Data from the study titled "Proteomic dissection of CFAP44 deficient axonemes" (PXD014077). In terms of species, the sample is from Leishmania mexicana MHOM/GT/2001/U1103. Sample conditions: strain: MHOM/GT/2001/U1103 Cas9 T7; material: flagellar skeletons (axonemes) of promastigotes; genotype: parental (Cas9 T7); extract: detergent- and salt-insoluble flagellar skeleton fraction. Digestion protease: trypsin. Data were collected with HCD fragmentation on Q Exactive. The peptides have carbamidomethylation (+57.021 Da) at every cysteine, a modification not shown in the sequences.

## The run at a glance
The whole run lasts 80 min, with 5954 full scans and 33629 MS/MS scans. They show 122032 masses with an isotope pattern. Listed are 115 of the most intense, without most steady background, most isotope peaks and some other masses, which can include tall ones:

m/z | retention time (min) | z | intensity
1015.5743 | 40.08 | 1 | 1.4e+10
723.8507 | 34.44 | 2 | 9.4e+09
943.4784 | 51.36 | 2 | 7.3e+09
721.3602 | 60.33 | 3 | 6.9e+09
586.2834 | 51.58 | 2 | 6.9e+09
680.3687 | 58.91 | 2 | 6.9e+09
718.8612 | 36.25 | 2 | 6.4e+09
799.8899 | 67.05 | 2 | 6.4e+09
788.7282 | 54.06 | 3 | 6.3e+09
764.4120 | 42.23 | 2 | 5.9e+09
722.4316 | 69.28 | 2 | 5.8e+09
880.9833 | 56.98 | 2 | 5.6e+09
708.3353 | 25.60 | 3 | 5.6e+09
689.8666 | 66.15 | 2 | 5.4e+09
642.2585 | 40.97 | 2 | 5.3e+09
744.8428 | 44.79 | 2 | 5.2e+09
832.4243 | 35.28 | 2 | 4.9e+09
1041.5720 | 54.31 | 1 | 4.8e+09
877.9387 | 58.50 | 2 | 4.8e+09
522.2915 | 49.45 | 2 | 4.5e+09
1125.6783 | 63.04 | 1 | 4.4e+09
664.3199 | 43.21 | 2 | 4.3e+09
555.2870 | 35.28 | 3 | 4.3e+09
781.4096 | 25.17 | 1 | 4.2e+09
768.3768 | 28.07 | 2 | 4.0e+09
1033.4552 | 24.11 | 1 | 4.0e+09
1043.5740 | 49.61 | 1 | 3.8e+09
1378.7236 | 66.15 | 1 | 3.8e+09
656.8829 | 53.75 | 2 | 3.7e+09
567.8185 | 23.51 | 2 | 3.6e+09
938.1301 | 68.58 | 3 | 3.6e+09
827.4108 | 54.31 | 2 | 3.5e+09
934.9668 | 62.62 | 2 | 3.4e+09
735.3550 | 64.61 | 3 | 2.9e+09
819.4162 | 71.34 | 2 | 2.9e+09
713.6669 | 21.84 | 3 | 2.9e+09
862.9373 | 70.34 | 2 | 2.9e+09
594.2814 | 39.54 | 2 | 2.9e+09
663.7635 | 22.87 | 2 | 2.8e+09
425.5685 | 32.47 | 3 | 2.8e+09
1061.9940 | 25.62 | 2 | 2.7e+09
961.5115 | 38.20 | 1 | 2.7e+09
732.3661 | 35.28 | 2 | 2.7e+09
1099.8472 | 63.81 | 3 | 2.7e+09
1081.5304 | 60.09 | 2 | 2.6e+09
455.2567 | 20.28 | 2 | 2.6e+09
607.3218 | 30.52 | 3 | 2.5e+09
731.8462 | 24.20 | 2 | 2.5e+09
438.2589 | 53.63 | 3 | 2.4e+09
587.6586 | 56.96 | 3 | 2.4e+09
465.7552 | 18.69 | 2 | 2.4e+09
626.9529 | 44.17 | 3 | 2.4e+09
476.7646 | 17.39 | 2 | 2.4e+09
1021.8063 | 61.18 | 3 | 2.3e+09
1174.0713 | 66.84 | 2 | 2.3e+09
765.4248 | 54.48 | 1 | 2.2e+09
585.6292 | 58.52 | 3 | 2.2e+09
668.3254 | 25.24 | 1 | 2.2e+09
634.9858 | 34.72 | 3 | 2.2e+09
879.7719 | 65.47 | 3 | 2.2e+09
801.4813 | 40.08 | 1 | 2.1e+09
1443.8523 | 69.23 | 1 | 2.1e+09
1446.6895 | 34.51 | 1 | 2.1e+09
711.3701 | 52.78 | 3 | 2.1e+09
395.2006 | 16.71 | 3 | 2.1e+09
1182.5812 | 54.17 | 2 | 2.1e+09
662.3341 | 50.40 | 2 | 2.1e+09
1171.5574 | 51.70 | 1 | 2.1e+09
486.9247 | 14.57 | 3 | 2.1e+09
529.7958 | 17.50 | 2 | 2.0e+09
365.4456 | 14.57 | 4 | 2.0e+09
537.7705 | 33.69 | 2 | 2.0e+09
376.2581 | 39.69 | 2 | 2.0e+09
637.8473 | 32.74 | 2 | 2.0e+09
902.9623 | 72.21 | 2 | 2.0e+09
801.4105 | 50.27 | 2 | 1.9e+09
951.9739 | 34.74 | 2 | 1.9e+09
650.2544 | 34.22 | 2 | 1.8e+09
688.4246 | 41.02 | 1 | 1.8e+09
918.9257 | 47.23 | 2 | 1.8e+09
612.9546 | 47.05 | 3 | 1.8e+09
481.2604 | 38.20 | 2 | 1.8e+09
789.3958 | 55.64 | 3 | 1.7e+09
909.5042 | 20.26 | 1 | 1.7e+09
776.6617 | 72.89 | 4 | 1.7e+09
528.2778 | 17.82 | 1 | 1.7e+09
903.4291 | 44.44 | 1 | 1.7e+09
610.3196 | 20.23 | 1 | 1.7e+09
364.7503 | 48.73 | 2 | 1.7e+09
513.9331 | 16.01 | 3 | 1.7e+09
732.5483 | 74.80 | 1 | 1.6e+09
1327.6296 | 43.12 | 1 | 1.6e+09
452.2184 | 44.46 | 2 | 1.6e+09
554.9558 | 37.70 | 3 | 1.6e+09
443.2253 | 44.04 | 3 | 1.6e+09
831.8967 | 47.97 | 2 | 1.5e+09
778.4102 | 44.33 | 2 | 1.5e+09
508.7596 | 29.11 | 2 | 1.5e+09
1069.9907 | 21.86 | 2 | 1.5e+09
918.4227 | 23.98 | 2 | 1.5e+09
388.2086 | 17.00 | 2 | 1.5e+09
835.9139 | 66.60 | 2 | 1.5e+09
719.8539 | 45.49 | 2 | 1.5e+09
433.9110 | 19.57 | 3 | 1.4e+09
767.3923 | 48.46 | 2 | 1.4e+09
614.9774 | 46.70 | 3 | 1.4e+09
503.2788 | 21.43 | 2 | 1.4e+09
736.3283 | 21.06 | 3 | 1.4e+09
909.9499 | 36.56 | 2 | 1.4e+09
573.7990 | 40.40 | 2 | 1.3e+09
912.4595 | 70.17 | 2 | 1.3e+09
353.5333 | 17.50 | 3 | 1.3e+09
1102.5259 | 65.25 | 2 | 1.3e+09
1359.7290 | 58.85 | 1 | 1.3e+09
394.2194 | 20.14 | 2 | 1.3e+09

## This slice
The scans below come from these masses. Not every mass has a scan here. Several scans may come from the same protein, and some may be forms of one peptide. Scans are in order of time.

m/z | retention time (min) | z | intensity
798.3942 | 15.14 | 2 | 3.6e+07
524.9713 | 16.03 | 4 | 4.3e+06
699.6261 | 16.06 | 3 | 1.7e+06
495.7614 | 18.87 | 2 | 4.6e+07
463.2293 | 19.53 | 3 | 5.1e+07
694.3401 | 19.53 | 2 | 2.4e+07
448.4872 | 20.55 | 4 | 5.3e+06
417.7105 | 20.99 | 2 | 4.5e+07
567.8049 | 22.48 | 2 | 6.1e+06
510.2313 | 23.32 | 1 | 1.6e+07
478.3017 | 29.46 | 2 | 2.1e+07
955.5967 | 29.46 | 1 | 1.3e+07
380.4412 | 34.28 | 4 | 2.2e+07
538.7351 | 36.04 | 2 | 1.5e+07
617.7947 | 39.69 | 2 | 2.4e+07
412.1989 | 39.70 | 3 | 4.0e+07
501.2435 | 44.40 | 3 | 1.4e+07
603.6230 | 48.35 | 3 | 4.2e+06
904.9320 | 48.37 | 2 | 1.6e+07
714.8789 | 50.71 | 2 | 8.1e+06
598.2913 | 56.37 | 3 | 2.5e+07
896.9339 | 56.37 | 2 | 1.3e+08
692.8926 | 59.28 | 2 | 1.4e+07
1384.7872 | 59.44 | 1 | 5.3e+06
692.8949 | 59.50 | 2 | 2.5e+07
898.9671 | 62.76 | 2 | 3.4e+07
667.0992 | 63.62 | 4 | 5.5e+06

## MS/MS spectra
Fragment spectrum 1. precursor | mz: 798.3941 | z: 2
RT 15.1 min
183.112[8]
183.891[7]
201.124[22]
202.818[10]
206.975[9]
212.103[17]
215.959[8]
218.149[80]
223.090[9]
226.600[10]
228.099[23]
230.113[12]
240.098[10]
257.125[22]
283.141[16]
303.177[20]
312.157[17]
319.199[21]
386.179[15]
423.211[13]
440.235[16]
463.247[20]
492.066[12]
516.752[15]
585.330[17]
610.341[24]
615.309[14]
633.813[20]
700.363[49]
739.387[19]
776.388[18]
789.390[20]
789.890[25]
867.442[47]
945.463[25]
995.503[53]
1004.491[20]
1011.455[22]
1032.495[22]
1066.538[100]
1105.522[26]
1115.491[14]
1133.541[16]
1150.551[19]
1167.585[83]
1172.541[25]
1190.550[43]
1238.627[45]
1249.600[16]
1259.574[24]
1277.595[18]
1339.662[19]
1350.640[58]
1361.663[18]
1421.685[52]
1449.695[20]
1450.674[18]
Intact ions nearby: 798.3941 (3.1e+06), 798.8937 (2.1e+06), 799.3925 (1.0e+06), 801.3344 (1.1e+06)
Top candidate: GAQTATAQQEAVHQR
Posterior probability: 0.99
From: Uncharacterized protein (LMXM_08_0390, E9AMB8)
Interpreted peaks: 212.103 is internal QT-H2O; 230.113 is internal QT; 240.098 is b3-NH3; 257.125 is b3; 303.177 is y2; 423.211 is y3-NH3; 440.235 is y3; 610.341 is y5; 739.387 is y6; 789.390 is parent-H2O 2+; 789.890 is parent-NH3 2+; 867.442 is y7; 995.503 is y8; 1066.538 is y9; 1150.551 is y10-NH3; 1167.585 is y10; 1238.627 is y11; 1339.662 is y12; 1421.685 is b14; 1449.695 is y13-H2O
Probable second peptide in the scan: LSEVRDSTGSTGSTAK/2 at m/z 798.40, with 201.124 is b2; 218.149 is y2; 319.199 is y3; 463.247 is y5; 700.363 is b6; 945.463 is b9; 1011.455 is y11; 1032.495 is b10; 1133.541 is b11; 1277.595 is b13

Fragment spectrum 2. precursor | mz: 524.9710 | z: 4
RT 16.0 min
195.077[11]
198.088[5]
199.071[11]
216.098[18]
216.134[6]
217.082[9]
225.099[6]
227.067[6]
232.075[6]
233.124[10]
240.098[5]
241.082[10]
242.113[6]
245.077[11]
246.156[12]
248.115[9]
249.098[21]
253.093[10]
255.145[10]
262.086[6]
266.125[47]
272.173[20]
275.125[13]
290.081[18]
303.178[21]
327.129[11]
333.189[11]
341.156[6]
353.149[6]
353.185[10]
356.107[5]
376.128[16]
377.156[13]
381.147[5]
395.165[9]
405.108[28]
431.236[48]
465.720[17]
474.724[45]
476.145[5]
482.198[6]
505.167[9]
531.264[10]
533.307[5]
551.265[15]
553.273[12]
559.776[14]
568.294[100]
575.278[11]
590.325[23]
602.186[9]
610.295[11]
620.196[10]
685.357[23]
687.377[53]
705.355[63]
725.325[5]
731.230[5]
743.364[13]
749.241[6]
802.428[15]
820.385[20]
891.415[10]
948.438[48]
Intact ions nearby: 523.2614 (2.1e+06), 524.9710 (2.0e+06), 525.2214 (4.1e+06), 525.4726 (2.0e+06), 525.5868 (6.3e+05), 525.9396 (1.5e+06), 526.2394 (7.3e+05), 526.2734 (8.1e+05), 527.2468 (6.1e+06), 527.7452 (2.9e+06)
Top candidate: SGACEDEETGIGADHHQQR
Posterior probability: 0.99
From: Uncharacterized protein (LMXM_08_0390, E9AMB8)
Interpreted peaks: 198.088 is b3-H2O; 216.098 is b3; 217.082 is internal ED-CO; 225.099 is internal DH-CO; 227.067 is internal ED-H2O; 232.075 is internal AC; 245.077 is internal ED; 253.093 is internal DH; 262.086 is internal CE-CO; 266.125 is internal HQ; 275.125 is internal HH; 290.081 is internal CE; 303.178 is y2; 376.128 is b4; 405.108 is internal CED; 431.236 is y3; 465.720 is y8-H2O 2+; 474.724 is y8 2+; 476.145 is internal ACED; 505.167 is b5; 531.264 is y9 2+; 551.265 is y4-NH3; 559.776 is y10 2+; 568.294 is y4; 602.186 is b6-H2O; 610.295 is y11 2+; 620.196 is b6; 705.355 is y5; 731.230 is b7-H2O; 749.241 is b7; 820.385 is y6; 891.415 is y7; 948.438 is y8

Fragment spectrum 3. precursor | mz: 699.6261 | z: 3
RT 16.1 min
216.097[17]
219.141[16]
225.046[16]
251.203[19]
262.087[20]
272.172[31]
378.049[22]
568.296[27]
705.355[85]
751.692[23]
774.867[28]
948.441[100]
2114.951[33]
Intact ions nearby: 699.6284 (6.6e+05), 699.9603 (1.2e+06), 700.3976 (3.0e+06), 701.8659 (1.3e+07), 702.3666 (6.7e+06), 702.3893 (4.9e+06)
Same neutral mass as scan 2, in a different charge state and at about the same time. The peaks in common include that scan's b3, y4, y5 and y8.
Top candidate: SGACEDEETGIGADHHQQR
Posterior probability: 0.60
From: Uncharacterized protein (LMXM_08_0390, E9AMB8), if the peptide is right
Interpreted peaks: 216.097 is b3; 568.296 is y4; 705.355 is y5; 948.441 is y8

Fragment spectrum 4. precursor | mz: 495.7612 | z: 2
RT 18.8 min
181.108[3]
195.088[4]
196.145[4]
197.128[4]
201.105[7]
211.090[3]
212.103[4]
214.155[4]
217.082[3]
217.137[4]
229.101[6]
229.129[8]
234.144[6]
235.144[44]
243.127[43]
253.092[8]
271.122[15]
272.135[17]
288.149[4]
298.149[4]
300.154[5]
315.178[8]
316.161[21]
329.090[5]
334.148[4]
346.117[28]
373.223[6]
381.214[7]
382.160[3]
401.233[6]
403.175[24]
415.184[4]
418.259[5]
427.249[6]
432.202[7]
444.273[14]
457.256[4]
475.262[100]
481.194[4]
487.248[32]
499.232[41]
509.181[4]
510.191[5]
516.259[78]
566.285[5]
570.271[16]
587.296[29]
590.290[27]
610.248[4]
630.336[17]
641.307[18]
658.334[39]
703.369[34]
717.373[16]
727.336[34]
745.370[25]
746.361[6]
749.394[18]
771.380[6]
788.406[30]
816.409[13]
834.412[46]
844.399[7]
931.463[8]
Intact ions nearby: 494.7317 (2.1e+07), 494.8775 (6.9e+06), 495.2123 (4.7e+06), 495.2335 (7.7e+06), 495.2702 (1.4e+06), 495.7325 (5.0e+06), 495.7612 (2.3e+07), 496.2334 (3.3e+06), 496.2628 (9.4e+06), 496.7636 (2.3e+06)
Top candidate: RMLDAASAR
Posterior probability: 0.99
From: 40S ribosomal protein S26 (LMXM_28_0540, E9AZL5)
Interpreted peaks: 229.129 is y2-NH3; 271.122 is b2-NH3; 288.149 is b2; 300.154 is internal LDA; 315.178 is y3-H2O; 316.161 is y3-NH3; 401.233 is b3; 457.256 is y5-H2O; 475.262 is y5; 487.248 is parent-NH3 2+; 499.232 is b4-NH3; 516.259 is b4; 570.271 is b5-NH3; 587.296 is b5; 590.290 is y6; 630.336 is a6; 641.307 is b6-NH3; 658.334 is b6; 703.369 is y7; 717.373 is a7; 745.370 is b7; 788.406 is a8; 816.409 is b8; 834.412 is y8

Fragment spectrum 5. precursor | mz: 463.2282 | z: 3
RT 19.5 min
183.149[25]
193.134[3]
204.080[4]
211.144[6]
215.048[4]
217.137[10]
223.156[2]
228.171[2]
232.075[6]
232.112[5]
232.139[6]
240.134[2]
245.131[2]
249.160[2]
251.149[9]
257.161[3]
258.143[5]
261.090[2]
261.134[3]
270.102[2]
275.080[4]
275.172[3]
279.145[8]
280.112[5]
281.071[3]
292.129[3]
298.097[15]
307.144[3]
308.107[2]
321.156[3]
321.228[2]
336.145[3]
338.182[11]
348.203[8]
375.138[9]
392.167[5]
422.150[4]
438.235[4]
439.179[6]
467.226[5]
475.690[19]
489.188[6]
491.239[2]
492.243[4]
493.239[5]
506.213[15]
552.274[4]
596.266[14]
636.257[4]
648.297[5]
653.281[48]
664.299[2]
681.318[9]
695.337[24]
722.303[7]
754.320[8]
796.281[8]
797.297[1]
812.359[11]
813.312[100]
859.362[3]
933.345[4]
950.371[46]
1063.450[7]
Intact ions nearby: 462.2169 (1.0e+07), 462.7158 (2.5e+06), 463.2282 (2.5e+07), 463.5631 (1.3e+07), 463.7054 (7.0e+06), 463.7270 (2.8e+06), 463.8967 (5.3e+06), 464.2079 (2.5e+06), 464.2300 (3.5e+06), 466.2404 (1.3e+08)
Top candidate: VKPIHCFNCGR
Posterior probability: 0.99
From: 40S ribosomal protein S26 (LMXM_28_0540, E9AZL5)
Interpreted peaks: 211.144 is b2-NH3; 223.156 is internal IH-CO; 228.171 is b2; 232.139 is y2; 251.149 is internal IH; 270.102 is internal HC-CO; 275.080 is internal NC; 280.112 is internal CF-CO; 298.097 is internal HC; 308.107 is internal CF; 348.203 is internal PIH; 375.138 is y3-NH3; 392.167 is y3; 422.150 is internal CFN; 475.690 is y7 2+; 489.188 is y4-NH3; 506.213 is y4; 636.257 is y5-NH3; 653.281 is y5; 796.281 is y6-NH3; 813.312 is y6; 933.345 is y7-NH3; 950.371 is y7; 1063.450 is y8

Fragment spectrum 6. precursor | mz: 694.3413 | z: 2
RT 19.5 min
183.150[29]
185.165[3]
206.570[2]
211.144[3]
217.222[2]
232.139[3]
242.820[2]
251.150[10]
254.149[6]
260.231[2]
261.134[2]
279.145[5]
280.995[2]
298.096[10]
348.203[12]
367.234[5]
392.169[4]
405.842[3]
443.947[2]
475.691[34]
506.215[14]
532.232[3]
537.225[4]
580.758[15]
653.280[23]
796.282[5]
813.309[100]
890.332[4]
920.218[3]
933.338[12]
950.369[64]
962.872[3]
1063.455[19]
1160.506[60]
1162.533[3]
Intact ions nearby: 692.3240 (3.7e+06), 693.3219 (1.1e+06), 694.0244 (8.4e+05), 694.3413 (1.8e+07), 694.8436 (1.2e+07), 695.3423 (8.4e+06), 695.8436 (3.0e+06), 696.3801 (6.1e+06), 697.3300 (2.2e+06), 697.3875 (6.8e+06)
Same neutral mass as scan 5, in a different charge state and at about the same time. Shared peaks include scan 5's y2, y3, y4, y5, y6, y7, y7 2+ and y8.
Top candidate: VKPIHCFNCGR
Posterior probability: 0.99
From: 40S ribosomal protein S26 (LMXM_28_0540, E9AZL5)
Interpreted peaks: 211.144 is b2-NH3; 232.139 is y2; 251.150 is internal IH; 298.096 is internal HC; 348.203 is internal PIH; 392.169 is y3; 475.691 is y7 2+; 506.215 is y4; 532.232 is y8 2+; 580.758 is y9 2+; 653.280 is y5; 796.282 is y6-NH3; 813.309 is y6; 933.338 is y7-NH3; 950.369 is y7; 1063.455 is y8; 1160.506 is y9

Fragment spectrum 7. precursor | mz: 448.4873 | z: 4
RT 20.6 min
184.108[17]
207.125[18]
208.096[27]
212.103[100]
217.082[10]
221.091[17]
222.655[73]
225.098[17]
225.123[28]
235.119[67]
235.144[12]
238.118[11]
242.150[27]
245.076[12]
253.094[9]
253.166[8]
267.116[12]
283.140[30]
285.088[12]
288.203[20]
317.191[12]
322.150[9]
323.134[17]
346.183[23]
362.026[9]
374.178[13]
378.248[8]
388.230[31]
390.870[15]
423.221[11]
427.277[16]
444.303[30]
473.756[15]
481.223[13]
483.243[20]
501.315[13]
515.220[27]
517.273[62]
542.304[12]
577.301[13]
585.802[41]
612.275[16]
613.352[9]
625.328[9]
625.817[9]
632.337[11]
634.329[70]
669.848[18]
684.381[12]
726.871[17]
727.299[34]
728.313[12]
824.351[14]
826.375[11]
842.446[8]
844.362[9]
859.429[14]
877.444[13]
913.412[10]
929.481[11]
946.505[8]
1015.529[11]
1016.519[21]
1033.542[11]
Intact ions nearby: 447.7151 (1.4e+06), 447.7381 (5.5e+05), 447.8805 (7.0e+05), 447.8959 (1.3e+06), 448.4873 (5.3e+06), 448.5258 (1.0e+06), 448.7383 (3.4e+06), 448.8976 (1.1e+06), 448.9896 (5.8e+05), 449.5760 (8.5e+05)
Top candidate: LQPNAPHSSSAAADLRR
Posterior probability: 0.99
From: Calpain-like cysteine peptidase (LMXM_27_0510, E9AYV2)
Interpreted peaks: 184.108 is internal PN-CO; 207.125 is internal PH-CO; 212.103 is internal PN; 222.655 is y3 2+; 225.098 is internal HS; 225.123 is b2-NH3; 235.119 is internal PH; 242.150 is b2; 283.140 is internal PNA; 322.150 is internal PHS; 390.870 is y11 3+; 423.221 is b8 2+; 427.277 is y3-NH3; 444.303 is y3; 473.756 is y9 2+; 517.273 is y10 2+; 542.304 is y4-NH3; 585.802 is y11 2+; 625.328 is y12-H2O 2+; 625.817 is y12-NH3 2+; 634.329 is y12 2+; 669.848 is y13 2+; 684.381 is y6-NH3; 726.871 is y14 2+; 842.446 is y8-NH3; 929.481 is y9-NH3; 946.505 is y9; 1015.529 is y10-H2O; 1016.519 is y10-NH3; 1033.542 is y10
Probable second peptide in the scan: WDESVDEHGNR/3 at m/z 448.53, with 346.183 is y3; 483.243 is y4; 826.375 is y7; 913.412 is y8

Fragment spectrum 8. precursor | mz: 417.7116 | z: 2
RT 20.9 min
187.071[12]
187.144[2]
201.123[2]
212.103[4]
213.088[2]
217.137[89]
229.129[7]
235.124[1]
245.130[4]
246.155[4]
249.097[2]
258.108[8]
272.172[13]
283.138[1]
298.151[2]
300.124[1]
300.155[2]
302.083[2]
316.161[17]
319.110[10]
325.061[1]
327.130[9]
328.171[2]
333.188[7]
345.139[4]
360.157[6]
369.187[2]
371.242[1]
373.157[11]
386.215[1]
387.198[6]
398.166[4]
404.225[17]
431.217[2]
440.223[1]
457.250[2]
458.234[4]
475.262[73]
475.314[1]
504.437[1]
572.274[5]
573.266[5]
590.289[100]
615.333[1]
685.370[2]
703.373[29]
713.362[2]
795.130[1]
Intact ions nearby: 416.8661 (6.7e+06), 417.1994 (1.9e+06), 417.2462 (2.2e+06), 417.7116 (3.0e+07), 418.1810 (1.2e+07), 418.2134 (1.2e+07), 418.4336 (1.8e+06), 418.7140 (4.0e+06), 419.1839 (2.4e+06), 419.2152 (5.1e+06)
Relative to scan 4, the neutral mass is about 156.10 Da lighter. Recurring here: scan 4's y5, y6 and y7. Shifted by that mass: scan 4's b3 to 245.130 (b2 here), b4 to 360.157 (b3 here).
Top candidate: MLDAASAR
Posterior probability: 0.99
From: 40S ribosomal protein S26 (LMXM_28_0540, E9AZL5)
Interpreted peaks: 187.071 is internal DA; 217.137 is a2; 229.129 is y2-NH3; 245.130 is b2; 246.155 is y2; 258.108 is internal DAA; 300.155 is internal LDA; 316.161 is y3-NH3; 333.188 is y3; 345.139 is internal DAAS; 360.157 is b3; 386.215 is y4-H2O; 387.198 is y4-NH3; 404.225 is y4; 457.250 is y5-H2O; 458.234 is y5-NH3; 475.262 is y5; 572.274 is y6-H2O; 573.266 is y6-NH3; 590.289 is y6; 703.373 is y7

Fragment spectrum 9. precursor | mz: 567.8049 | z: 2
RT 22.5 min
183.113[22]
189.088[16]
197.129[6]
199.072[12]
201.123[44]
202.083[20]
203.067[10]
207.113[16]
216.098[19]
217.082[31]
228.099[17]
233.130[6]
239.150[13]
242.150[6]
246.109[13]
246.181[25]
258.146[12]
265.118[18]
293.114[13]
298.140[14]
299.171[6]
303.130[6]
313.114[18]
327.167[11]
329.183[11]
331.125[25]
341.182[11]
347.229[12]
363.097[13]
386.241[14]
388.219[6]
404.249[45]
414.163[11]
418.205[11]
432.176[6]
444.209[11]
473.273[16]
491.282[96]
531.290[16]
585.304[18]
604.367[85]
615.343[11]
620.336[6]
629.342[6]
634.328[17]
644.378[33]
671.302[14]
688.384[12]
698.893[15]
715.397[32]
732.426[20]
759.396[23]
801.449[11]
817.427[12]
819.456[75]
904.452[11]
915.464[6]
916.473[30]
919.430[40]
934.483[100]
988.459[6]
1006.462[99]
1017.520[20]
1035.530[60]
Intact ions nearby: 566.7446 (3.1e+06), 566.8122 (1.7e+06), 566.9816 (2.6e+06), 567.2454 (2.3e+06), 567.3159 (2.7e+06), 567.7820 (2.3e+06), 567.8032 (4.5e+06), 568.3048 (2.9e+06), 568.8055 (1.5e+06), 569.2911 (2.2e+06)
Top candidate: VTDSQLSGTVK
Posterior probability: 0.99
From: Calpain-like cysteine peptidase (LMXM_27_0510, E9AYV2)
Interpreted peaks: 183.113 is b2-H2O; 189.088 is internal TD-CO; 199.072 is internal TD-H2O; 201.123 is b2; 203.067 is internal DS; 216.098 is internal SQ; 217.082 is internal TD; 228.099 is internal SGT-H2O; 242.150 is internal QL; 246.109 is internal SGT; 246.181 is y2; 258.146 is internal LSG; 298.140 is b3-H2O; 313.114 is internal DSQ-H2O; 329.183 is internal SQL; 331.125 is internal DSQ; 347.229 is y3; 386.241 is y4-H2O; 404.249 is y4; 444.209 is internal DSQL; 473.273 is y5-H2O; 491.282 is y5; 604.367 is y6; 715.397 is y7-NH3; 732.426 is y7; 801.449 is y8-H2O; 819.456 is y8; 916.473 is y9-H2O; 934.483 is y9; 1017.520 is y10-H2O; 1035.530 is y10

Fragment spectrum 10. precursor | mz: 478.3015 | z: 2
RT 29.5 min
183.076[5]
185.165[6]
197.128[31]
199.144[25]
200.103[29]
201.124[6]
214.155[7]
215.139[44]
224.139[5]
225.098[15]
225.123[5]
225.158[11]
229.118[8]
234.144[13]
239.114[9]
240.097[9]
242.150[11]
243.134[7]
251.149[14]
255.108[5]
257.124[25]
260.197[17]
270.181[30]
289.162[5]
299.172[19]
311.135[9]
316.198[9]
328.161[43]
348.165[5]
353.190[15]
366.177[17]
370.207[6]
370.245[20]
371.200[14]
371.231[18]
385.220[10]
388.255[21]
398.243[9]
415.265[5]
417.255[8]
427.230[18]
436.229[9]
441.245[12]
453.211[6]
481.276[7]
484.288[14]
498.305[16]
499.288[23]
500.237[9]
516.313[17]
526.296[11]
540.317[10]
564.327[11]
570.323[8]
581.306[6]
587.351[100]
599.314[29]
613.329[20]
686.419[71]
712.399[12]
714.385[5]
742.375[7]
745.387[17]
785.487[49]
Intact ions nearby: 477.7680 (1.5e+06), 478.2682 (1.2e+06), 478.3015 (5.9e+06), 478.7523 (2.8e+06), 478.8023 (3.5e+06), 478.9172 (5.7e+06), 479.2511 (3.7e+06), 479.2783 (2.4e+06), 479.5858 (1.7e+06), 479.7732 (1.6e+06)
Top candidate: AVVVAQQLK
Posterior probability: 0.99
From: Calpain-like cysteine peptidase (LMXM_27_0510, E9AYV2)
Interpreted peaks: 260.197 is y2; 270.181 is b3; 299.172 is internal VAQ; 328.161 is internal AQQ; 370.207 is internal QQL; 370.245 is y3-H2O; 371.231 is y3-NH3; 388.255 is y3; 398.243 is internal VVAQ; 427.230 is internal VAQQ; 441.245 is internal AQQL; 499.288 is y4-NH3; 516.313 is y4; 570.323 is y5-NH3; 587.351 is y5; 686.419 is y6; 785.487 is y7
Probable second peptide in the scan: LDRLDEEFNRK/3 at m/z 478.92, with 229.118 is b2; 385.220 is b3; 417.255 is y3; 498.305 is b4; 564.327 is y4; 613.329 is b5; 742.375 is b6

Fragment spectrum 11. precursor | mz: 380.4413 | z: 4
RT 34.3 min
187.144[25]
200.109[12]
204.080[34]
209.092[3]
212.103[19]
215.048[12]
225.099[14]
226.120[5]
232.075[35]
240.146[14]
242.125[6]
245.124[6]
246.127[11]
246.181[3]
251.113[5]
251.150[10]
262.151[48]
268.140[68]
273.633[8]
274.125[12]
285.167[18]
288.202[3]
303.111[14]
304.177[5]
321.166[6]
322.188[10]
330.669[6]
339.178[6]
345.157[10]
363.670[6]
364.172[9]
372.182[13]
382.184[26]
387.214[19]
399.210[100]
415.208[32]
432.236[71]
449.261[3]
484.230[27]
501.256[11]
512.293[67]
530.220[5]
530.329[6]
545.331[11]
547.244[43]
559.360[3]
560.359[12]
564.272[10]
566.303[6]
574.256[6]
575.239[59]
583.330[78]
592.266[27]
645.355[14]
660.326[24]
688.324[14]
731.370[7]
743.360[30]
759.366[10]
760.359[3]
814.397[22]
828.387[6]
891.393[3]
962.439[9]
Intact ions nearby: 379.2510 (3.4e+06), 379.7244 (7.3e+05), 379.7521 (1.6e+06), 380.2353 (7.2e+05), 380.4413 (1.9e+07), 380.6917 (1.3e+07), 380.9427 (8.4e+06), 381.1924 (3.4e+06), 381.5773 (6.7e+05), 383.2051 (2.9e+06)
Top candidate: QRFCIACAIHSR
Posterior probability: 0.99
From: 40S ribosomal protein S26 (LMXM_28_0540, E9AZL5)
Interpreted peaks: 200.109 is y3 2+; 204.080 is internal AC-CO; 225.099 is internal HS; 232.075 is internal AC; 245.124 is y2-NH3; 251.150 is internal IH; 262.151 is y2; 268.140 is b2-NH3; 285.167 is b2; 303.111 is internal ACA; 304.177 is internal RF; 322.188 is internal AIH; 345.157 is internal CIA; 363.670 is y6-NH3 2+; 372.182 is y6 2+; 382.184 is y3-NH3; 399.210 is y3; 415.208 is b3-NH3; 432.236 is b3; 512.293 is y4; 564.272 is a4; 566.303 is y5-NH3; 574.256 is b4-H2O; 575.239 is b4-NH3; 583.330 is y5; 592.266 is b4; 688.324 is b5-NH3; 743.360 is y6; 759.366 is b6-NH3; 814.397 is y7

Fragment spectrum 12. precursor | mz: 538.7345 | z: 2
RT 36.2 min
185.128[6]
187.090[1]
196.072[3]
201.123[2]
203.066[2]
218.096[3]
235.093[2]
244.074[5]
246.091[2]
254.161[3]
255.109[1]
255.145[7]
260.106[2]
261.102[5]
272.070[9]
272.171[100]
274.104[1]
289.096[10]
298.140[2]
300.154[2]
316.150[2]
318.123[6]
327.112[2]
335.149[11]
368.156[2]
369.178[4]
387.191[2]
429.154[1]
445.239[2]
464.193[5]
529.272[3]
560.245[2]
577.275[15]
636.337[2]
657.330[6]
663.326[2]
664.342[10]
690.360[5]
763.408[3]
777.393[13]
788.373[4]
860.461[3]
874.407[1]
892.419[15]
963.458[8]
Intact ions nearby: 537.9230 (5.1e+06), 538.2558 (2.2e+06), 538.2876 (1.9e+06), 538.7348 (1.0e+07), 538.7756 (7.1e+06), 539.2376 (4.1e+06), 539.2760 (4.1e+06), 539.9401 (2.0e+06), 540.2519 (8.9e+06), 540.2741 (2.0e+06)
Top candidate: no reliable match
Part of the spectrum fits: LADSIIECR/2 at m/z 538.77, with 185.128 is b2; 300.154 is b3; 335.149 is y2; 387.191 is b4; 464.193 is y3; 577.275 is y4; 690.360 is y5; 777.393 is y6; 892.419 is y7; 963.458 is y8

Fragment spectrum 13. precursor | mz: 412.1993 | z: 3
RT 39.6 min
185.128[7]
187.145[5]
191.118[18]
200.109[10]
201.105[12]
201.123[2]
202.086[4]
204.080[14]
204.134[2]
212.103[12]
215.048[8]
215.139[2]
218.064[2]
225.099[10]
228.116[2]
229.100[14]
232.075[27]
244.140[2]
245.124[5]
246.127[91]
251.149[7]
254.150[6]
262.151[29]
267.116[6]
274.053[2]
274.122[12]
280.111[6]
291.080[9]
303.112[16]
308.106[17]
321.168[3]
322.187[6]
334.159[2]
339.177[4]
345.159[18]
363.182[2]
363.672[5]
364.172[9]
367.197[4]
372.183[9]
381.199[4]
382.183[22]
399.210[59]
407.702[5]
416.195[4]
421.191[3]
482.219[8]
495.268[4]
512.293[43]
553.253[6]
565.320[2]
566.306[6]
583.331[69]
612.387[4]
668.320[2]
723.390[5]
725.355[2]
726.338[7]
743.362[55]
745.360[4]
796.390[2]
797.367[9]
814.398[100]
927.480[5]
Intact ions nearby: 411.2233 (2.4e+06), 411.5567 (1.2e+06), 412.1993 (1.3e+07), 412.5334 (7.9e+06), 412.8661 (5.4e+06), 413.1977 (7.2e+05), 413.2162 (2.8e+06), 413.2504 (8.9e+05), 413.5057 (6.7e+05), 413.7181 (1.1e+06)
Compared with scan 11, this peptide measures about 284.16 Da lighter. Recurring here: that scan's y2, y3, y3 2+, y4, y5, y6, y6 2+ and y7. Moved by the same mass: that scan's b4 to 308.106 (b2 here).
Top candidate: FCIACAIHSR
Posterior probability: 0.99
From: 40S ribosomal protein S26 (LMXM_28_0540, E9AZL5)
Interpreted peaks: 185.128 is internal IA; 200.109 is y3 2+; 204.080 is internal AC-CO; 225.099 is internal HS; 232.075 is internal AC; 244.140 is y2-H2O; 245.124 is y2-NH3; 246.127 is internal CI-CO; 251.149 is internal IH; 262.151 is y2; 274.122 is internal CI; 280.111 is a2; 303.112 is internal ACA; 308.106 is b2; 322.187 is internal AIH; 345.159 is internal CIA; 363.182 is y6-H2O 2+; 363.672 is y6-NH3 2+; 372.183 is y6 2+; 381.199 is y3-H2O; 382.183 is y3-NH3; 399.210 is y3; 407.702 is y7 2+; 416.195 is internal IACA; 421.191 is b3; 482.219 is internal CAIH; 495.268 is y4-NH3; 512.293 is y4; 565.320 is y5-H2O; 566.306 is y5-NH3; 583.331 is y5; 725.355 is y6-H2O; 726.338 is y6-NH3; 743.362 is y6; 796.390 is y7-H2O; 797.367 is y7-NH3; 814.398 is y7; 927.480 is y8

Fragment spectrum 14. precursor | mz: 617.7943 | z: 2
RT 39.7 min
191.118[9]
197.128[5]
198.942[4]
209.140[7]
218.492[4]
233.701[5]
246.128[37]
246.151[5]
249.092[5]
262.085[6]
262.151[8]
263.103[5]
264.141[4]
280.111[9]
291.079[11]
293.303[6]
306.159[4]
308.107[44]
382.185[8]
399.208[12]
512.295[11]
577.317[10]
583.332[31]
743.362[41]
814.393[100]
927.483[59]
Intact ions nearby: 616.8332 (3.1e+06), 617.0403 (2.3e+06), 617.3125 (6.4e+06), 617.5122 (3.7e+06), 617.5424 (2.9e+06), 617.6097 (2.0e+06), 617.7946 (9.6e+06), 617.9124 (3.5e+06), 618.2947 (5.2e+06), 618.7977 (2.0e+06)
Same neutral mass as scan 13, in a different charge state and at about the same time. Recurring here: that scan's b2, y2, y3, y4, y5, y6, y7 and y8.
Top candidate: FCIACAIHSR
Posterior probability: 0.99
From: 40S ribosomal protein S26 (LMXM_28_0540, E9AZL5)
Interpreted peaks: 262.151 is y2; 280.111 is a2; 308.107 is b2; 382.185 is y3-NH3; 399.208 is y3; 512.295 is y4; 583.332 is y5; 743.362 is y6; 814.393 is y7; 927.483 is y8

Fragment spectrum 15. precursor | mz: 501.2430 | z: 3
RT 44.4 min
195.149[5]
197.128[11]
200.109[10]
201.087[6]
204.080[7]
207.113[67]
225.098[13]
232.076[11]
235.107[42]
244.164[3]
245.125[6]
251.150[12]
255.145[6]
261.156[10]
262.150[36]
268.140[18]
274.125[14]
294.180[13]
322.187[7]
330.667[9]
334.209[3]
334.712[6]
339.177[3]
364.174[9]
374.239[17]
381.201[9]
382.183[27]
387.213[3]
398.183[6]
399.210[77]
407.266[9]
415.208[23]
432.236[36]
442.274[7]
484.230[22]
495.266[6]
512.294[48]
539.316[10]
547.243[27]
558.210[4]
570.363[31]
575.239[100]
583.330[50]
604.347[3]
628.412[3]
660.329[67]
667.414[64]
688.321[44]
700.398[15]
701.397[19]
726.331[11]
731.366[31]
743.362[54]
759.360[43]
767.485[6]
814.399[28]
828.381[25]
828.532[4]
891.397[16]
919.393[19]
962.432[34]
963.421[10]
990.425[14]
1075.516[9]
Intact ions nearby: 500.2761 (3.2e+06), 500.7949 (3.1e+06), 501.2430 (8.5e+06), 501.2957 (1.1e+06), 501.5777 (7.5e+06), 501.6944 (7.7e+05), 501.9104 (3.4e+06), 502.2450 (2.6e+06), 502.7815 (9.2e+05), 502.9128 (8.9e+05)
Against scan 11, the neutral mass is about 17.03 Da lighter. Recurring here: that scan's y2, y3, y3 2+, y4, y5, y6 and y7. Shifted by that mass: that scan's b2 to 268.140, b3 to 415.208, b4 to 575.239.
Top candidate: (pyro)-QRFCIACAIHSR
Posterior probability: 0.99
From: 40S ribosomal protein S26 (LMXM_28_0540, E9AZL5)
Interpreted peaks: 200.109 is y3 2+; 204.080 is internal AC-CO; 225.098 is internal HS; 232.076 is internal AC; 245.125 is y2-NH3; 251.150 is internal IH; 262.150 is y2; 268.140 is b2; 322.187 is internal AIH; 381.201 is y3-H2O; 382.183 is y3-NH3; 387.213 is a3; 398.183 is b3-NH3; 399.210 is y3; 415.208 is b3; 495.266 is y4-NH3; 512.294 is y4; 547.243 is a4; 558.210 is b4-NH3; 575.239 is b4; 583.330 is y5; 660.329 is a5; 688.321 is b5; 726.331 is y6-NH3; 731.366 is a6; 743.362 is y6; 759.360 is b6; 814.399 is y7; 891.397 is a7; 919.393 is b7; 962.432 is a8; 990.425 is b8

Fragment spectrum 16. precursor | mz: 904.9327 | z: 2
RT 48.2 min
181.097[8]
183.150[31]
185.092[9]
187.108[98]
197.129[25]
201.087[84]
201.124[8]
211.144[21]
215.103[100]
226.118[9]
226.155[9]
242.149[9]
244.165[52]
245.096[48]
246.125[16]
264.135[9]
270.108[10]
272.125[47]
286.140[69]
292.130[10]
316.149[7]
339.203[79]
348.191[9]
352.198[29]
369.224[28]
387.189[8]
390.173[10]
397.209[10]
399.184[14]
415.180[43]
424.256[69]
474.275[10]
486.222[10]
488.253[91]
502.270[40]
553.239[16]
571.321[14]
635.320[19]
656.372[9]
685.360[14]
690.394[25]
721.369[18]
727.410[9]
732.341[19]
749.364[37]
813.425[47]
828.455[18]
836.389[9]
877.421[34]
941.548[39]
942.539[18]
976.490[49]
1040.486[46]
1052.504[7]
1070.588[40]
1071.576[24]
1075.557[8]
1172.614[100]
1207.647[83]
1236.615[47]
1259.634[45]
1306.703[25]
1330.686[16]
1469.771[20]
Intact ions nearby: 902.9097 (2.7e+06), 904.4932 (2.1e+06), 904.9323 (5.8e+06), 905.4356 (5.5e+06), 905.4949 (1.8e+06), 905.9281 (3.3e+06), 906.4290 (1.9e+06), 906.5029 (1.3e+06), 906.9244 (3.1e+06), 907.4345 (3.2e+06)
Top candidate: DVAEASPVYGANFPM(ox)PK
Posterior probability: 0.99
From: 40S ribosomal protein S26 (LMXM_28_0540, E9AZL5)
Interpreted peaks: 187.108 is a2; 215.103 is b2; 226.155 is y2-H2O; 244.165 is y2; 272.125 is internal AEA; 286.140 is b3; 292.130 is internal YGA; 387.189 is a4; 415.180 is b4; 424.256 is y4-CH4SO; 486.222 is b5; 488.253 is y4; 571.321 is y5-CH4SO; 635.320 is y5; 732.341 is y6-NH3; 749.364 is y6; 813.425 is y8-CH4SO; 877.421 is y8; 976.490 is y9-CH4SO; 1040.486 is y9; 1075.557 is y10-CH4SO; 1172.614 is y11-CH4SO; 1236.615 is y11; 1259.634 is y12-CH4SO; 1330.686 is y13-CH4SO

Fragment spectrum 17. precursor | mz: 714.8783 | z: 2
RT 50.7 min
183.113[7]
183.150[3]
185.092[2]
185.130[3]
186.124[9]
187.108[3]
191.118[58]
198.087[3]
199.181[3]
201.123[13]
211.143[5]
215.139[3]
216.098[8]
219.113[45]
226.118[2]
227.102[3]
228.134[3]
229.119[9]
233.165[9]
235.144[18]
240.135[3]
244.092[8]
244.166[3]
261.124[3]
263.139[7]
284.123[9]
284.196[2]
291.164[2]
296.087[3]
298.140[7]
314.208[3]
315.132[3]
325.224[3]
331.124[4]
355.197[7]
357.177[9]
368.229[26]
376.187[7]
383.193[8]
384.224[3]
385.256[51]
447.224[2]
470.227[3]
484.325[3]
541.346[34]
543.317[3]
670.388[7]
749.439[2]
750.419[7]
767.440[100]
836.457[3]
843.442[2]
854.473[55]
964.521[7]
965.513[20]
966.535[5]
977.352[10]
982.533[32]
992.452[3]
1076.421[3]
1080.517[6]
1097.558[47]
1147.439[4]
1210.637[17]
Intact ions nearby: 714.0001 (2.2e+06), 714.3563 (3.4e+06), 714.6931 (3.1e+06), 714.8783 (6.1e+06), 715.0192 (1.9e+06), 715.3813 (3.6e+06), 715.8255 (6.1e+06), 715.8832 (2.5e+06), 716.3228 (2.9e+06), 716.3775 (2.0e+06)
Top candidate: AFLDQSPEGVPLR
Posterior probability: 0.99
From: Calpain-like cysteine peptidase (LMXM_27_0510, E9AYV2)
Interpreted peaks: 183.150 is internal PL-CO; 185.092 is internal SP; 191.118 is a2; 198.087 is internal QS-H2O; 201.123 is internal LD-CO; 211.143 is internal PL; 216.098 is internal QS; 219.113 is b2; 227.102 is internal PE; 229.119 is internal LD; 244.092 is internal DQ; 284.123 is internal PEG; 331.124 is internal DQS; 357.177 is internal LDQ; 368.229 is y3-NH3; 376.187 is internal FLD; 383.193 is internal PEGV; 384.224 is y7 2+; 385.256 is y3; 447.224 is b4; 484.325 is y4; 541.346 is y5; 670.388 is y6; 750.419 is y7-NH3; 767.440 is y7; 836.457 is y8-H2O; 854.473 is y8; 964.521 is y9-H2O; 965.513 is y9-NH3; 982.533 is y9; 1097.558 is y10; 1210.637 is y11

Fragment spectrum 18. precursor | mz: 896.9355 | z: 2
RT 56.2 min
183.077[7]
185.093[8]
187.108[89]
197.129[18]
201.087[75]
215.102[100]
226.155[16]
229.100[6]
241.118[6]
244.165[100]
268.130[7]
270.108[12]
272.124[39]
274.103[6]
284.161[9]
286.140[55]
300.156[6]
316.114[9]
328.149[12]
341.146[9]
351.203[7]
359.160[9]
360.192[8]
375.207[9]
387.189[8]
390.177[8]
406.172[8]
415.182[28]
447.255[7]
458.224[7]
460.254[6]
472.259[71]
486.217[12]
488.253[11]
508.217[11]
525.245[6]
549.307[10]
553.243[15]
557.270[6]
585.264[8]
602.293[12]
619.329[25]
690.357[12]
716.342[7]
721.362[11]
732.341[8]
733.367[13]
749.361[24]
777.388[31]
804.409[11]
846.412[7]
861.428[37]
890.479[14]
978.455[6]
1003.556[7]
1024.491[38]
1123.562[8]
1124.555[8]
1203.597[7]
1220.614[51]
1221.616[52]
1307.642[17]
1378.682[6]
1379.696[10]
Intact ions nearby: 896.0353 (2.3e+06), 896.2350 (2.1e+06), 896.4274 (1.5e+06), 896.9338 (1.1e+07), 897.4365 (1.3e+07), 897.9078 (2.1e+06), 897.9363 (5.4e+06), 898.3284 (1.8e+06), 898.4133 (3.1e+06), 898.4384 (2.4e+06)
Against scan 16, this peptide measures about 15.99 Da lighter. Shared peaks include that scan's b2, b3, b4, b5 and y2. Shifted by that mass: that scan's y4 to 472.259, y5 to 619.329, y6 to 733.367, y8 to 861.428, y9 to 1024.491.
Top candidate: DVAEASPVYGANFPMPK
Posterior probability: 0.99
From: 40S ribosomal protein S26 (LMXM_28_0540, E9AZL5)
Interpreted peaks: 183.077 is internal AE-H2O; 185.093 is internal SP; 187.108 is a2; 197.129 is internal PV; 201.087 is internal AE; 215.102 is b2; 226.155 is y2-H2O; 229.100 is internal PM; 244.165 is y2; 268.130 is b3-H2O; 272.124 is internal AEA; 284.161 is internal SPV; 286.140 is b3; 300.156 is internal VAE; 360.192 is internal PVY; 375.207 is y3; 387.189 is a4; 390.177 is internal GANF; 406.172 is internal YGAN; 415.182 is b4; 458.224 is a5; 472.259 is y4; 486.217 is b5; 488.253 is internal PVYGA; 602.293 is internal PVYGAN; 619.329 is y5; 716.342 is y6-NH3; 733.367 is y6; 804.409 is y7; 861.428 is y8; 1024.491 is y9; 1123.562 is y10; 1124.555 is y10 13C; 1203.597 is y11-NH3; 1220.614 is y11; 1221.616 is y11 13C; 1307.642 is y12; 1378.682 is y13; 1379.696 is y13 13C

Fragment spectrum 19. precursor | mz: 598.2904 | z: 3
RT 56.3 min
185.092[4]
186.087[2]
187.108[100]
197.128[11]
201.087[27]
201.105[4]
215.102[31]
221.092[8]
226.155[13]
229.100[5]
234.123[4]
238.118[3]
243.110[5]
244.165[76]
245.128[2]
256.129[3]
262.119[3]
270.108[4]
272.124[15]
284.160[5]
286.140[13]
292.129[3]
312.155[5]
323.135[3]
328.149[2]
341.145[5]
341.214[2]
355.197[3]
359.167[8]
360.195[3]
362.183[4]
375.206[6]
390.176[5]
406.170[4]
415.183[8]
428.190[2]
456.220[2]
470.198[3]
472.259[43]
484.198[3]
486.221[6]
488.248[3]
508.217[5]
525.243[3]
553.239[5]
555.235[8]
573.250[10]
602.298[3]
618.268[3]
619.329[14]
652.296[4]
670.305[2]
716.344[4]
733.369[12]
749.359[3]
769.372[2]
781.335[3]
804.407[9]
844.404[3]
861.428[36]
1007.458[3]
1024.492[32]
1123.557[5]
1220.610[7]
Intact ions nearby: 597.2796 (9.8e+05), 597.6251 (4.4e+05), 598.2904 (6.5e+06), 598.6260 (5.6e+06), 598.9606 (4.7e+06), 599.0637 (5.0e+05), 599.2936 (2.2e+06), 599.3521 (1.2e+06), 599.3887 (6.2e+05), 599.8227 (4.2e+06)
The same neutral mass as scan 18, at another charge and at about the same time. Shared peaks include scan 18's y4, y5, y6, y7, y8, y9, y10 and y11.
Top candidate: DVAEASPVYGANFPMPK
Posterior probability: 0.99
From: 40S ribosomal protein S26 (LMXM_28_0540, E9AZL5)
Interpreted peaks: 185.092 is internal SP; 186.087 is internal AN; 187.108 is a2; 197.128 is internal PV; 201.087 is internal AE; 201.105 is internal PM-CO; 215.102 is b2; 221.092 is internal YG; 226.155 is y2-H2O; 229.100 is internal PM; 234.123 is internal NF-CO; 238.118 is internal ASP-H2O; 243.110 is internal GAN; 244.165 is y2; 245.128 is internal FP; 256.129 is internal ASP; 262.119 is internal NF; 272.124 is internal AEA; 284.160 is internal SPV; 286.140 is b3; 292.129 is internal YGA; 355.197 is internal ASPV; 360.195 is internal PVY; 375.206 is y3; 390.176 is internal GANF; 406.170 is internal YGAN; 415.183 is b4; 472.259 is y4; 486.221 is b5; 488.248 is internal PVYGA; 555.235 is b6-H2O; 573.250 is b6; 602.298 is y5-NH3; 619.329 is y5; 652.296 is b7-H2O; 670.305 is b7; 716.344 is y6-NH3; 733.369 is y6; 769.372 is b8; 804.407 is y7; 844.404 is y8-NH3; 861.428 is y8; 1007.458 is y9-NH3; 1024.492 is y9; 1123.557 is y10; 1220.610 is y11

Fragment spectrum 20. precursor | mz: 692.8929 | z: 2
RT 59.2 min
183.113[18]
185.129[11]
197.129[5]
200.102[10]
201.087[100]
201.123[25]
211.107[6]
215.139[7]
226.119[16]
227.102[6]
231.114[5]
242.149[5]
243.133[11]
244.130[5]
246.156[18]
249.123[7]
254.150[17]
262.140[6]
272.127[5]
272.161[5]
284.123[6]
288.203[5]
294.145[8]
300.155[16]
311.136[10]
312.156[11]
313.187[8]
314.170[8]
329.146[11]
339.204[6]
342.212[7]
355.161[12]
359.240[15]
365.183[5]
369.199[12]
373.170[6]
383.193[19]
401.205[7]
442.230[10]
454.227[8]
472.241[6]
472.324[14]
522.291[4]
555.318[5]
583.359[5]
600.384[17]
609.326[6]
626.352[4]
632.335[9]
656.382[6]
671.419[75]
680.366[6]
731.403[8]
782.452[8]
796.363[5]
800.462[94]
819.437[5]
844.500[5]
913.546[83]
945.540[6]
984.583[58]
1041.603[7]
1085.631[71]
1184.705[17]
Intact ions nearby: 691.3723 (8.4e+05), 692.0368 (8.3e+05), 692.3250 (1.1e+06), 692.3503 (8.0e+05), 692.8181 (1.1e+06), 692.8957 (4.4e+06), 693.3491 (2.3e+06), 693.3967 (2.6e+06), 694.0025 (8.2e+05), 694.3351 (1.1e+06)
Top candidate: AEVTALEAQLLAR
Posterior probability: 0.99
From: Calpain-like cysteine peptidase (LMXM_27_0510, E9AYV2)
Interpreted peaks: 183.113 is internal VT-H2O; 185.129 is internal AL; 200.102 is internal AQ; 201.087 is b2; 201.123 is internal VT; 215.139 is internal LE-CO; 242.149 is internal QL; 243.133 is internal LE; 246.156 is y2; 272.161 is a3; 300.155 is b3; 311.136 is internal EAQ-H2O; 313.187 is internal AQL; 314.170 is internal ALE; 329.146 is internal EAQ; 342.212 is y3-NH3; 359.240 is y3; 383.193 is b4-H2O; 401.205 is b4; 442.230 is internal LEAQ; 454.227 is b5-H2O; 472.241 is b5; 472.324 is y4; 583.359 is y5-NH3; 600.384 is y5; 671.419 is y6; 782.452 is y7-H2O; 800.462 is y7; 913.546 is y8; 984.583 is y9; 1085.631 is y10; 1184.705 is y11

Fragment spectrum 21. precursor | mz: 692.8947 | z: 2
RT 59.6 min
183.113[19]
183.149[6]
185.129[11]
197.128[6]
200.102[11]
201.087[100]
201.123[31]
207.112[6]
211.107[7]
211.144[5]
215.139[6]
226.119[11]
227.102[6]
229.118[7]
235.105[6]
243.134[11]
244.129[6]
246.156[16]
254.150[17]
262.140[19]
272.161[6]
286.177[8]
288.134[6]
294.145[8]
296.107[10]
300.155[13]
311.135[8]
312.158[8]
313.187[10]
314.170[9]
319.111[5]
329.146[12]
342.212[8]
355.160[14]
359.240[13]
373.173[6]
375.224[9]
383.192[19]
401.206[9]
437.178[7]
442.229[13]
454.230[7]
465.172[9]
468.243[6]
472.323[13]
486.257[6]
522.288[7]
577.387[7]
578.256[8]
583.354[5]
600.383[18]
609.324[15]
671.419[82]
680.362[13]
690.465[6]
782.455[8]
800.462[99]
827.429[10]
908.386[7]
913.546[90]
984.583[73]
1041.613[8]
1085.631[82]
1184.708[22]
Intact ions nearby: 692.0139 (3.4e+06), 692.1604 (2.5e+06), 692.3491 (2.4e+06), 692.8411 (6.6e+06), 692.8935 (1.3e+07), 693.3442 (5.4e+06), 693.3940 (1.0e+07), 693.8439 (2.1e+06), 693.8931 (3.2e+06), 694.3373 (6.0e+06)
The same precursor as scan 20 and at about the same time. Recurring here: that scan's y4, y5, y6, y7, y8, y9, y10 and y11.
Top candidate: AEVTALEAQLLAR
Posterior probability: 0.99
From: Calpain-like cysteine peptidase (LMXM_27_0510, E9AYV2)
Interpreted peaks: 183.113 is internal VT-H2O; 185.129 is internal AL; 200.102 is internal AQ; 201.087 is b2; 201.123 is internal VT; 211.107 is internal EV-H2O; 215.139 is internal LE-CO; 229.118 is internal EV; 243.134 is internal LE; 246.156 is y2; 272.161 is a3; 286.177 is internal TAL; 300.155 is b3; 311.135 is internal EAQ-H2O; 313.187 is internal AQL; 314.170 is internal ALE; 329.146 is internal EAQ; 342.212 is y3-NH3; 359.240 is y3; 383.192 is b4-H2O; 401.206 is b4; 442.229 is internal LEAQ; 454.230 is b5-H2O; 472.323 is y4; 583.354 is y5-NH3; 600.383 is y5; 671.419 is y6; 782.455 is y7-H2O; 800.462 is y7; 913.546 is y8; 984.583 is y9; 1085.631 is y10; 1184.708 is y11

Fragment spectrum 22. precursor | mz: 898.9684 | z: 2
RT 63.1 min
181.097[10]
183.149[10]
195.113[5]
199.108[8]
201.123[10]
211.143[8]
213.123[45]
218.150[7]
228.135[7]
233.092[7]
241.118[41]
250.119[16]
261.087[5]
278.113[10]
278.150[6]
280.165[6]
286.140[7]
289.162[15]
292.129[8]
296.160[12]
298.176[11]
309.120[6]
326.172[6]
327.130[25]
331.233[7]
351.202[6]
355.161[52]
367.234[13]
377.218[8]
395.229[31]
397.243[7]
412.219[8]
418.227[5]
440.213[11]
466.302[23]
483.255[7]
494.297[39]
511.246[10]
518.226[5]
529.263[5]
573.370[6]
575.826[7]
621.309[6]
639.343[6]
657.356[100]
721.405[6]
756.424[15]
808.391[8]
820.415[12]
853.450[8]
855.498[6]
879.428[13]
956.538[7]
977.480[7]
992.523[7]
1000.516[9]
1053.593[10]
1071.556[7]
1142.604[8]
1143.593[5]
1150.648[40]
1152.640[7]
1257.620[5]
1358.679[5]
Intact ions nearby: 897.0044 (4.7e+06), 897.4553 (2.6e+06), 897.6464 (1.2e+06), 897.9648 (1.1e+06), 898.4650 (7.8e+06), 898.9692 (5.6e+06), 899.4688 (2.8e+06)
Top candidate: LPLDTDAAFHVLEAER
Posterior probability: 0.90
From: Calpain-like cysteine peptidase (LMXM_27_0510, E9AYV2)
Interpreted peaks: 183.149 is a2; 211.143 is b2; 853.450 is y7; 1000.516 is y8; 1071.556 is y9; 1142.604 is y10; 1257.620 is y11; 1358.679 is y12

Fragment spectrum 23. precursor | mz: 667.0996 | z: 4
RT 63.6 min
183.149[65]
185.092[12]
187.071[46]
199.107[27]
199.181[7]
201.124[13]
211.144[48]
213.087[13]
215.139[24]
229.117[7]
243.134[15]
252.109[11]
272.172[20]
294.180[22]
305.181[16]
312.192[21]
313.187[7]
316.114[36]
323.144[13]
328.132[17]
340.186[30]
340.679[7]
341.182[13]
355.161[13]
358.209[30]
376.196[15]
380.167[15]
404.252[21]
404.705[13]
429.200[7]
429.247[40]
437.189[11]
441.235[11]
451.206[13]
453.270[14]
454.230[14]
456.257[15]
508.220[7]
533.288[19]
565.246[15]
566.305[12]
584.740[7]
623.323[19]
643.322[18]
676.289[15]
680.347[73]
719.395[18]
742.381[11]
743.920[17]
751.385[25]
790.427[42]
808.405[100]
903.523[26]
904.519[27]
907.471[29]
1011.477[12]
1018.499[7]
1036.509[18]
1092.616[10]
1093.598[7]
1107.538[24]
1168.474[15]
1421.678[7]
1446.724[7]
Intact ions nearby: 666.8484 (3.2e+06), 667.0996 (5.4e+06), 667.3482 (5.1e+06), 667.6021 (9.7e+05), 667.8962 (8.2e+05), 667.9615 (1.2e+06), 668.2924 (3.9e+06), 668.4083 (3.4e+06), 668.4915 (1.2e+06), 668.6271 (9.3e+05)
Top candidate: LPTPLELATVAHNEAAEVGAGGHAGGPK as its M+1 isotope
Posterior probability: 0.90
From: Uncharacterized protein (LMXM_08_0390, E9AMB8)
Interpreted peaks: 183.149 is a2; 199.107 is internal PT; 201.124 is internal TV; 211.144 is b2; 215.139 is internal LE-CO; 229.117 is internal EV; 243.134 is internal LE; 252.109 is internal HN; 294.180 is b3-H2O; 312.192 is b3; 323.144 is internal AHN; 340.186 is internal PLE; 340.679 is y8 2+; 341.182 is y4-NH3; 358.209 is y4; 376.196 is y9 2+; 404.705 is y10 2+; 429.247 is y5; 441.235 is internal TPLE; 453.270 is internal PLEL; 566.305 is y6; 623.323 is y7; 680.347 is y8; 751.385 is y9; 808.405 is y10; 907.471 is y11; 1018.499 is y12-H2O; 1036.509 is y12; 1421.678 is y16

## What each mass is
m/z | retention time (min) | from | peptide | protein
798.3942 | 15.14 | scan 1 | GAQTATAQQEAVHQR | Uncharacterized protein (E9AMB8)
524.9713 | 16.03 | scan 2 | SGACEDEETGIGADHHQQR | Uncharacterized protein (E9AMB8)
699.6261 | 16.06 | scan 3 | SGACEDEETGIGADHHQQR (uncertain) | Uncharacterized protein (E9AMB8), if the peptide is right
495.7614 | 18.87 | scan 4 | RMLDAASAR | 40S ribosomal protein S26 (E9AZL5)
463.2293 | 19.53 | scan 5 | VKPIHCFNCGR | 40S ribosomal protein S26 (E9AZL5)
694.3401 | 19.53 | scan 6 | VKPIHCFNCGR | 40S ribosomal protein S26 (E9AZL5)
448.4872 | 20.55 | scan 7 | LQPNAPHSSSAAADLRR | Calpain-like cysteine peptidase (E9AYV2)
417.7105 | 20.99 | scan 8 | MLDAASAR | 40S ribosomal protein S26 (E9AZL5)
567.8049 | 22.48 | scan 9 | VTDSQLSGTVK | Calpain-like cysteine peptidase (E9AYV2)
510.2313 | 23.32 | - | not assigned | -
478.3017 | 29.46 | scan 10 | AVVVAQQLK | Calpain-like cysteine peptidase (E9AYV2)
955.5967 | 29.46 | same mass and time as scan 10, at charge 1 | AVVVAQQLK | Calpain-like cysteine peptidase (E9AYV2)
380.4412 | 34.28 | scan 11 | QRFCIACAIHSR | 40S ribosomal protein S26 (E9AZL5)
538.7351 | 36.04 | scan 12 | not assigned | -
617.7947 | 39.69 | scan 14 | FCIACAIHSR | 40S ribosomal protein S26 (E9AZL5)
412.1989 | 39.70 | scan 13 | FCIACAIHSR | 40S ribosomal protein S26 (E9AZL5)
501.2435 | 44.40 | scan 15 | (pyro)-QRFCIACAIHSR | 40S ribosomal protein S26 (E9AZL5)
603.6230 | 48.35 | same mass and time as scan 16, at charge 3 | DVAEASPVYGANFPM(ox)PK | 40S ribosomal protein S26 (E9AZL5)
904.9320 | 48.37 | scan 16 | DVAEASPVYGANFPM(ox)PK | 40S ribosomal protein S26 (E9AZL5)
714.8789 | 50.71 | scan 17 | AFLDQSPEGVPLR | Calpain-like cysteine peptidase (E9AYV2)
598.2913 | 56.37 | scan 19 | DVAEASPVYGANFPMPK | 40S ribosomal protein S26 (E9AZL5)
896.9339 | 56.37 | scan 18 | DVAEASPVYGANFPMPK | 40S ribosomal protein S26 (E9AZL5)
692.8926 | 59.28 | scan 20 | AEVTALEAQLLAR | Calpain-like cysteine peptidase (E9AYV2)
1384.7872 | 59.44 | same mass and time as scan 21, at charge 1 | AEVTALEAQLLAR | Calpain-like cysteine peptidase (E9AYV2)
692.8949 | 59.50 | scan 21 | AEVTALEAQLLAR | Calpain-like cysteine peptidase (E9AYV2)
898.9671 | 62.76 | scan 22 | LPLDTDAAFHVLEAER | Calpain-like cysteine peptidase (E9AYV2)
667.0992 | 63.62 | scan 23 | LPTPLELATVAHNEAAEVGAGGHAGGPK as its M+1 isotope | Uncharacterized protein (E9AMB8)

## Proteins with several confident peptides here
- Scans 1, 2 and 23: 3 peptides of Uncharacterized protein (LMXM_08_0390, E9AMB8). These scans cover residues 196-210, 1073-1100 and 1107-1125 of its 1782 residues. Scan 3 may belong here too.
- Scans 4, 5, 6, 8, 11, 13, 14, 15, 16, 18 and 19: 6 peptides of 40S ribosomal protein S26 (LMXM_28_0540, E9AZL5). These scans cover residues 20-30, 45-70 and 75-86 of its 112 residues.
- Scans 7, 9, 10, 17, 20, 21 and 22: 6 peptides of Calpain-like cysteine peptidase (LMXM_27_0510, E9AYV2). These scans cover residues 1724-1736, 1804-1812, 1852-1862, 2370-2385, 2793-2809 and 3370-3382 of its 4341 residues.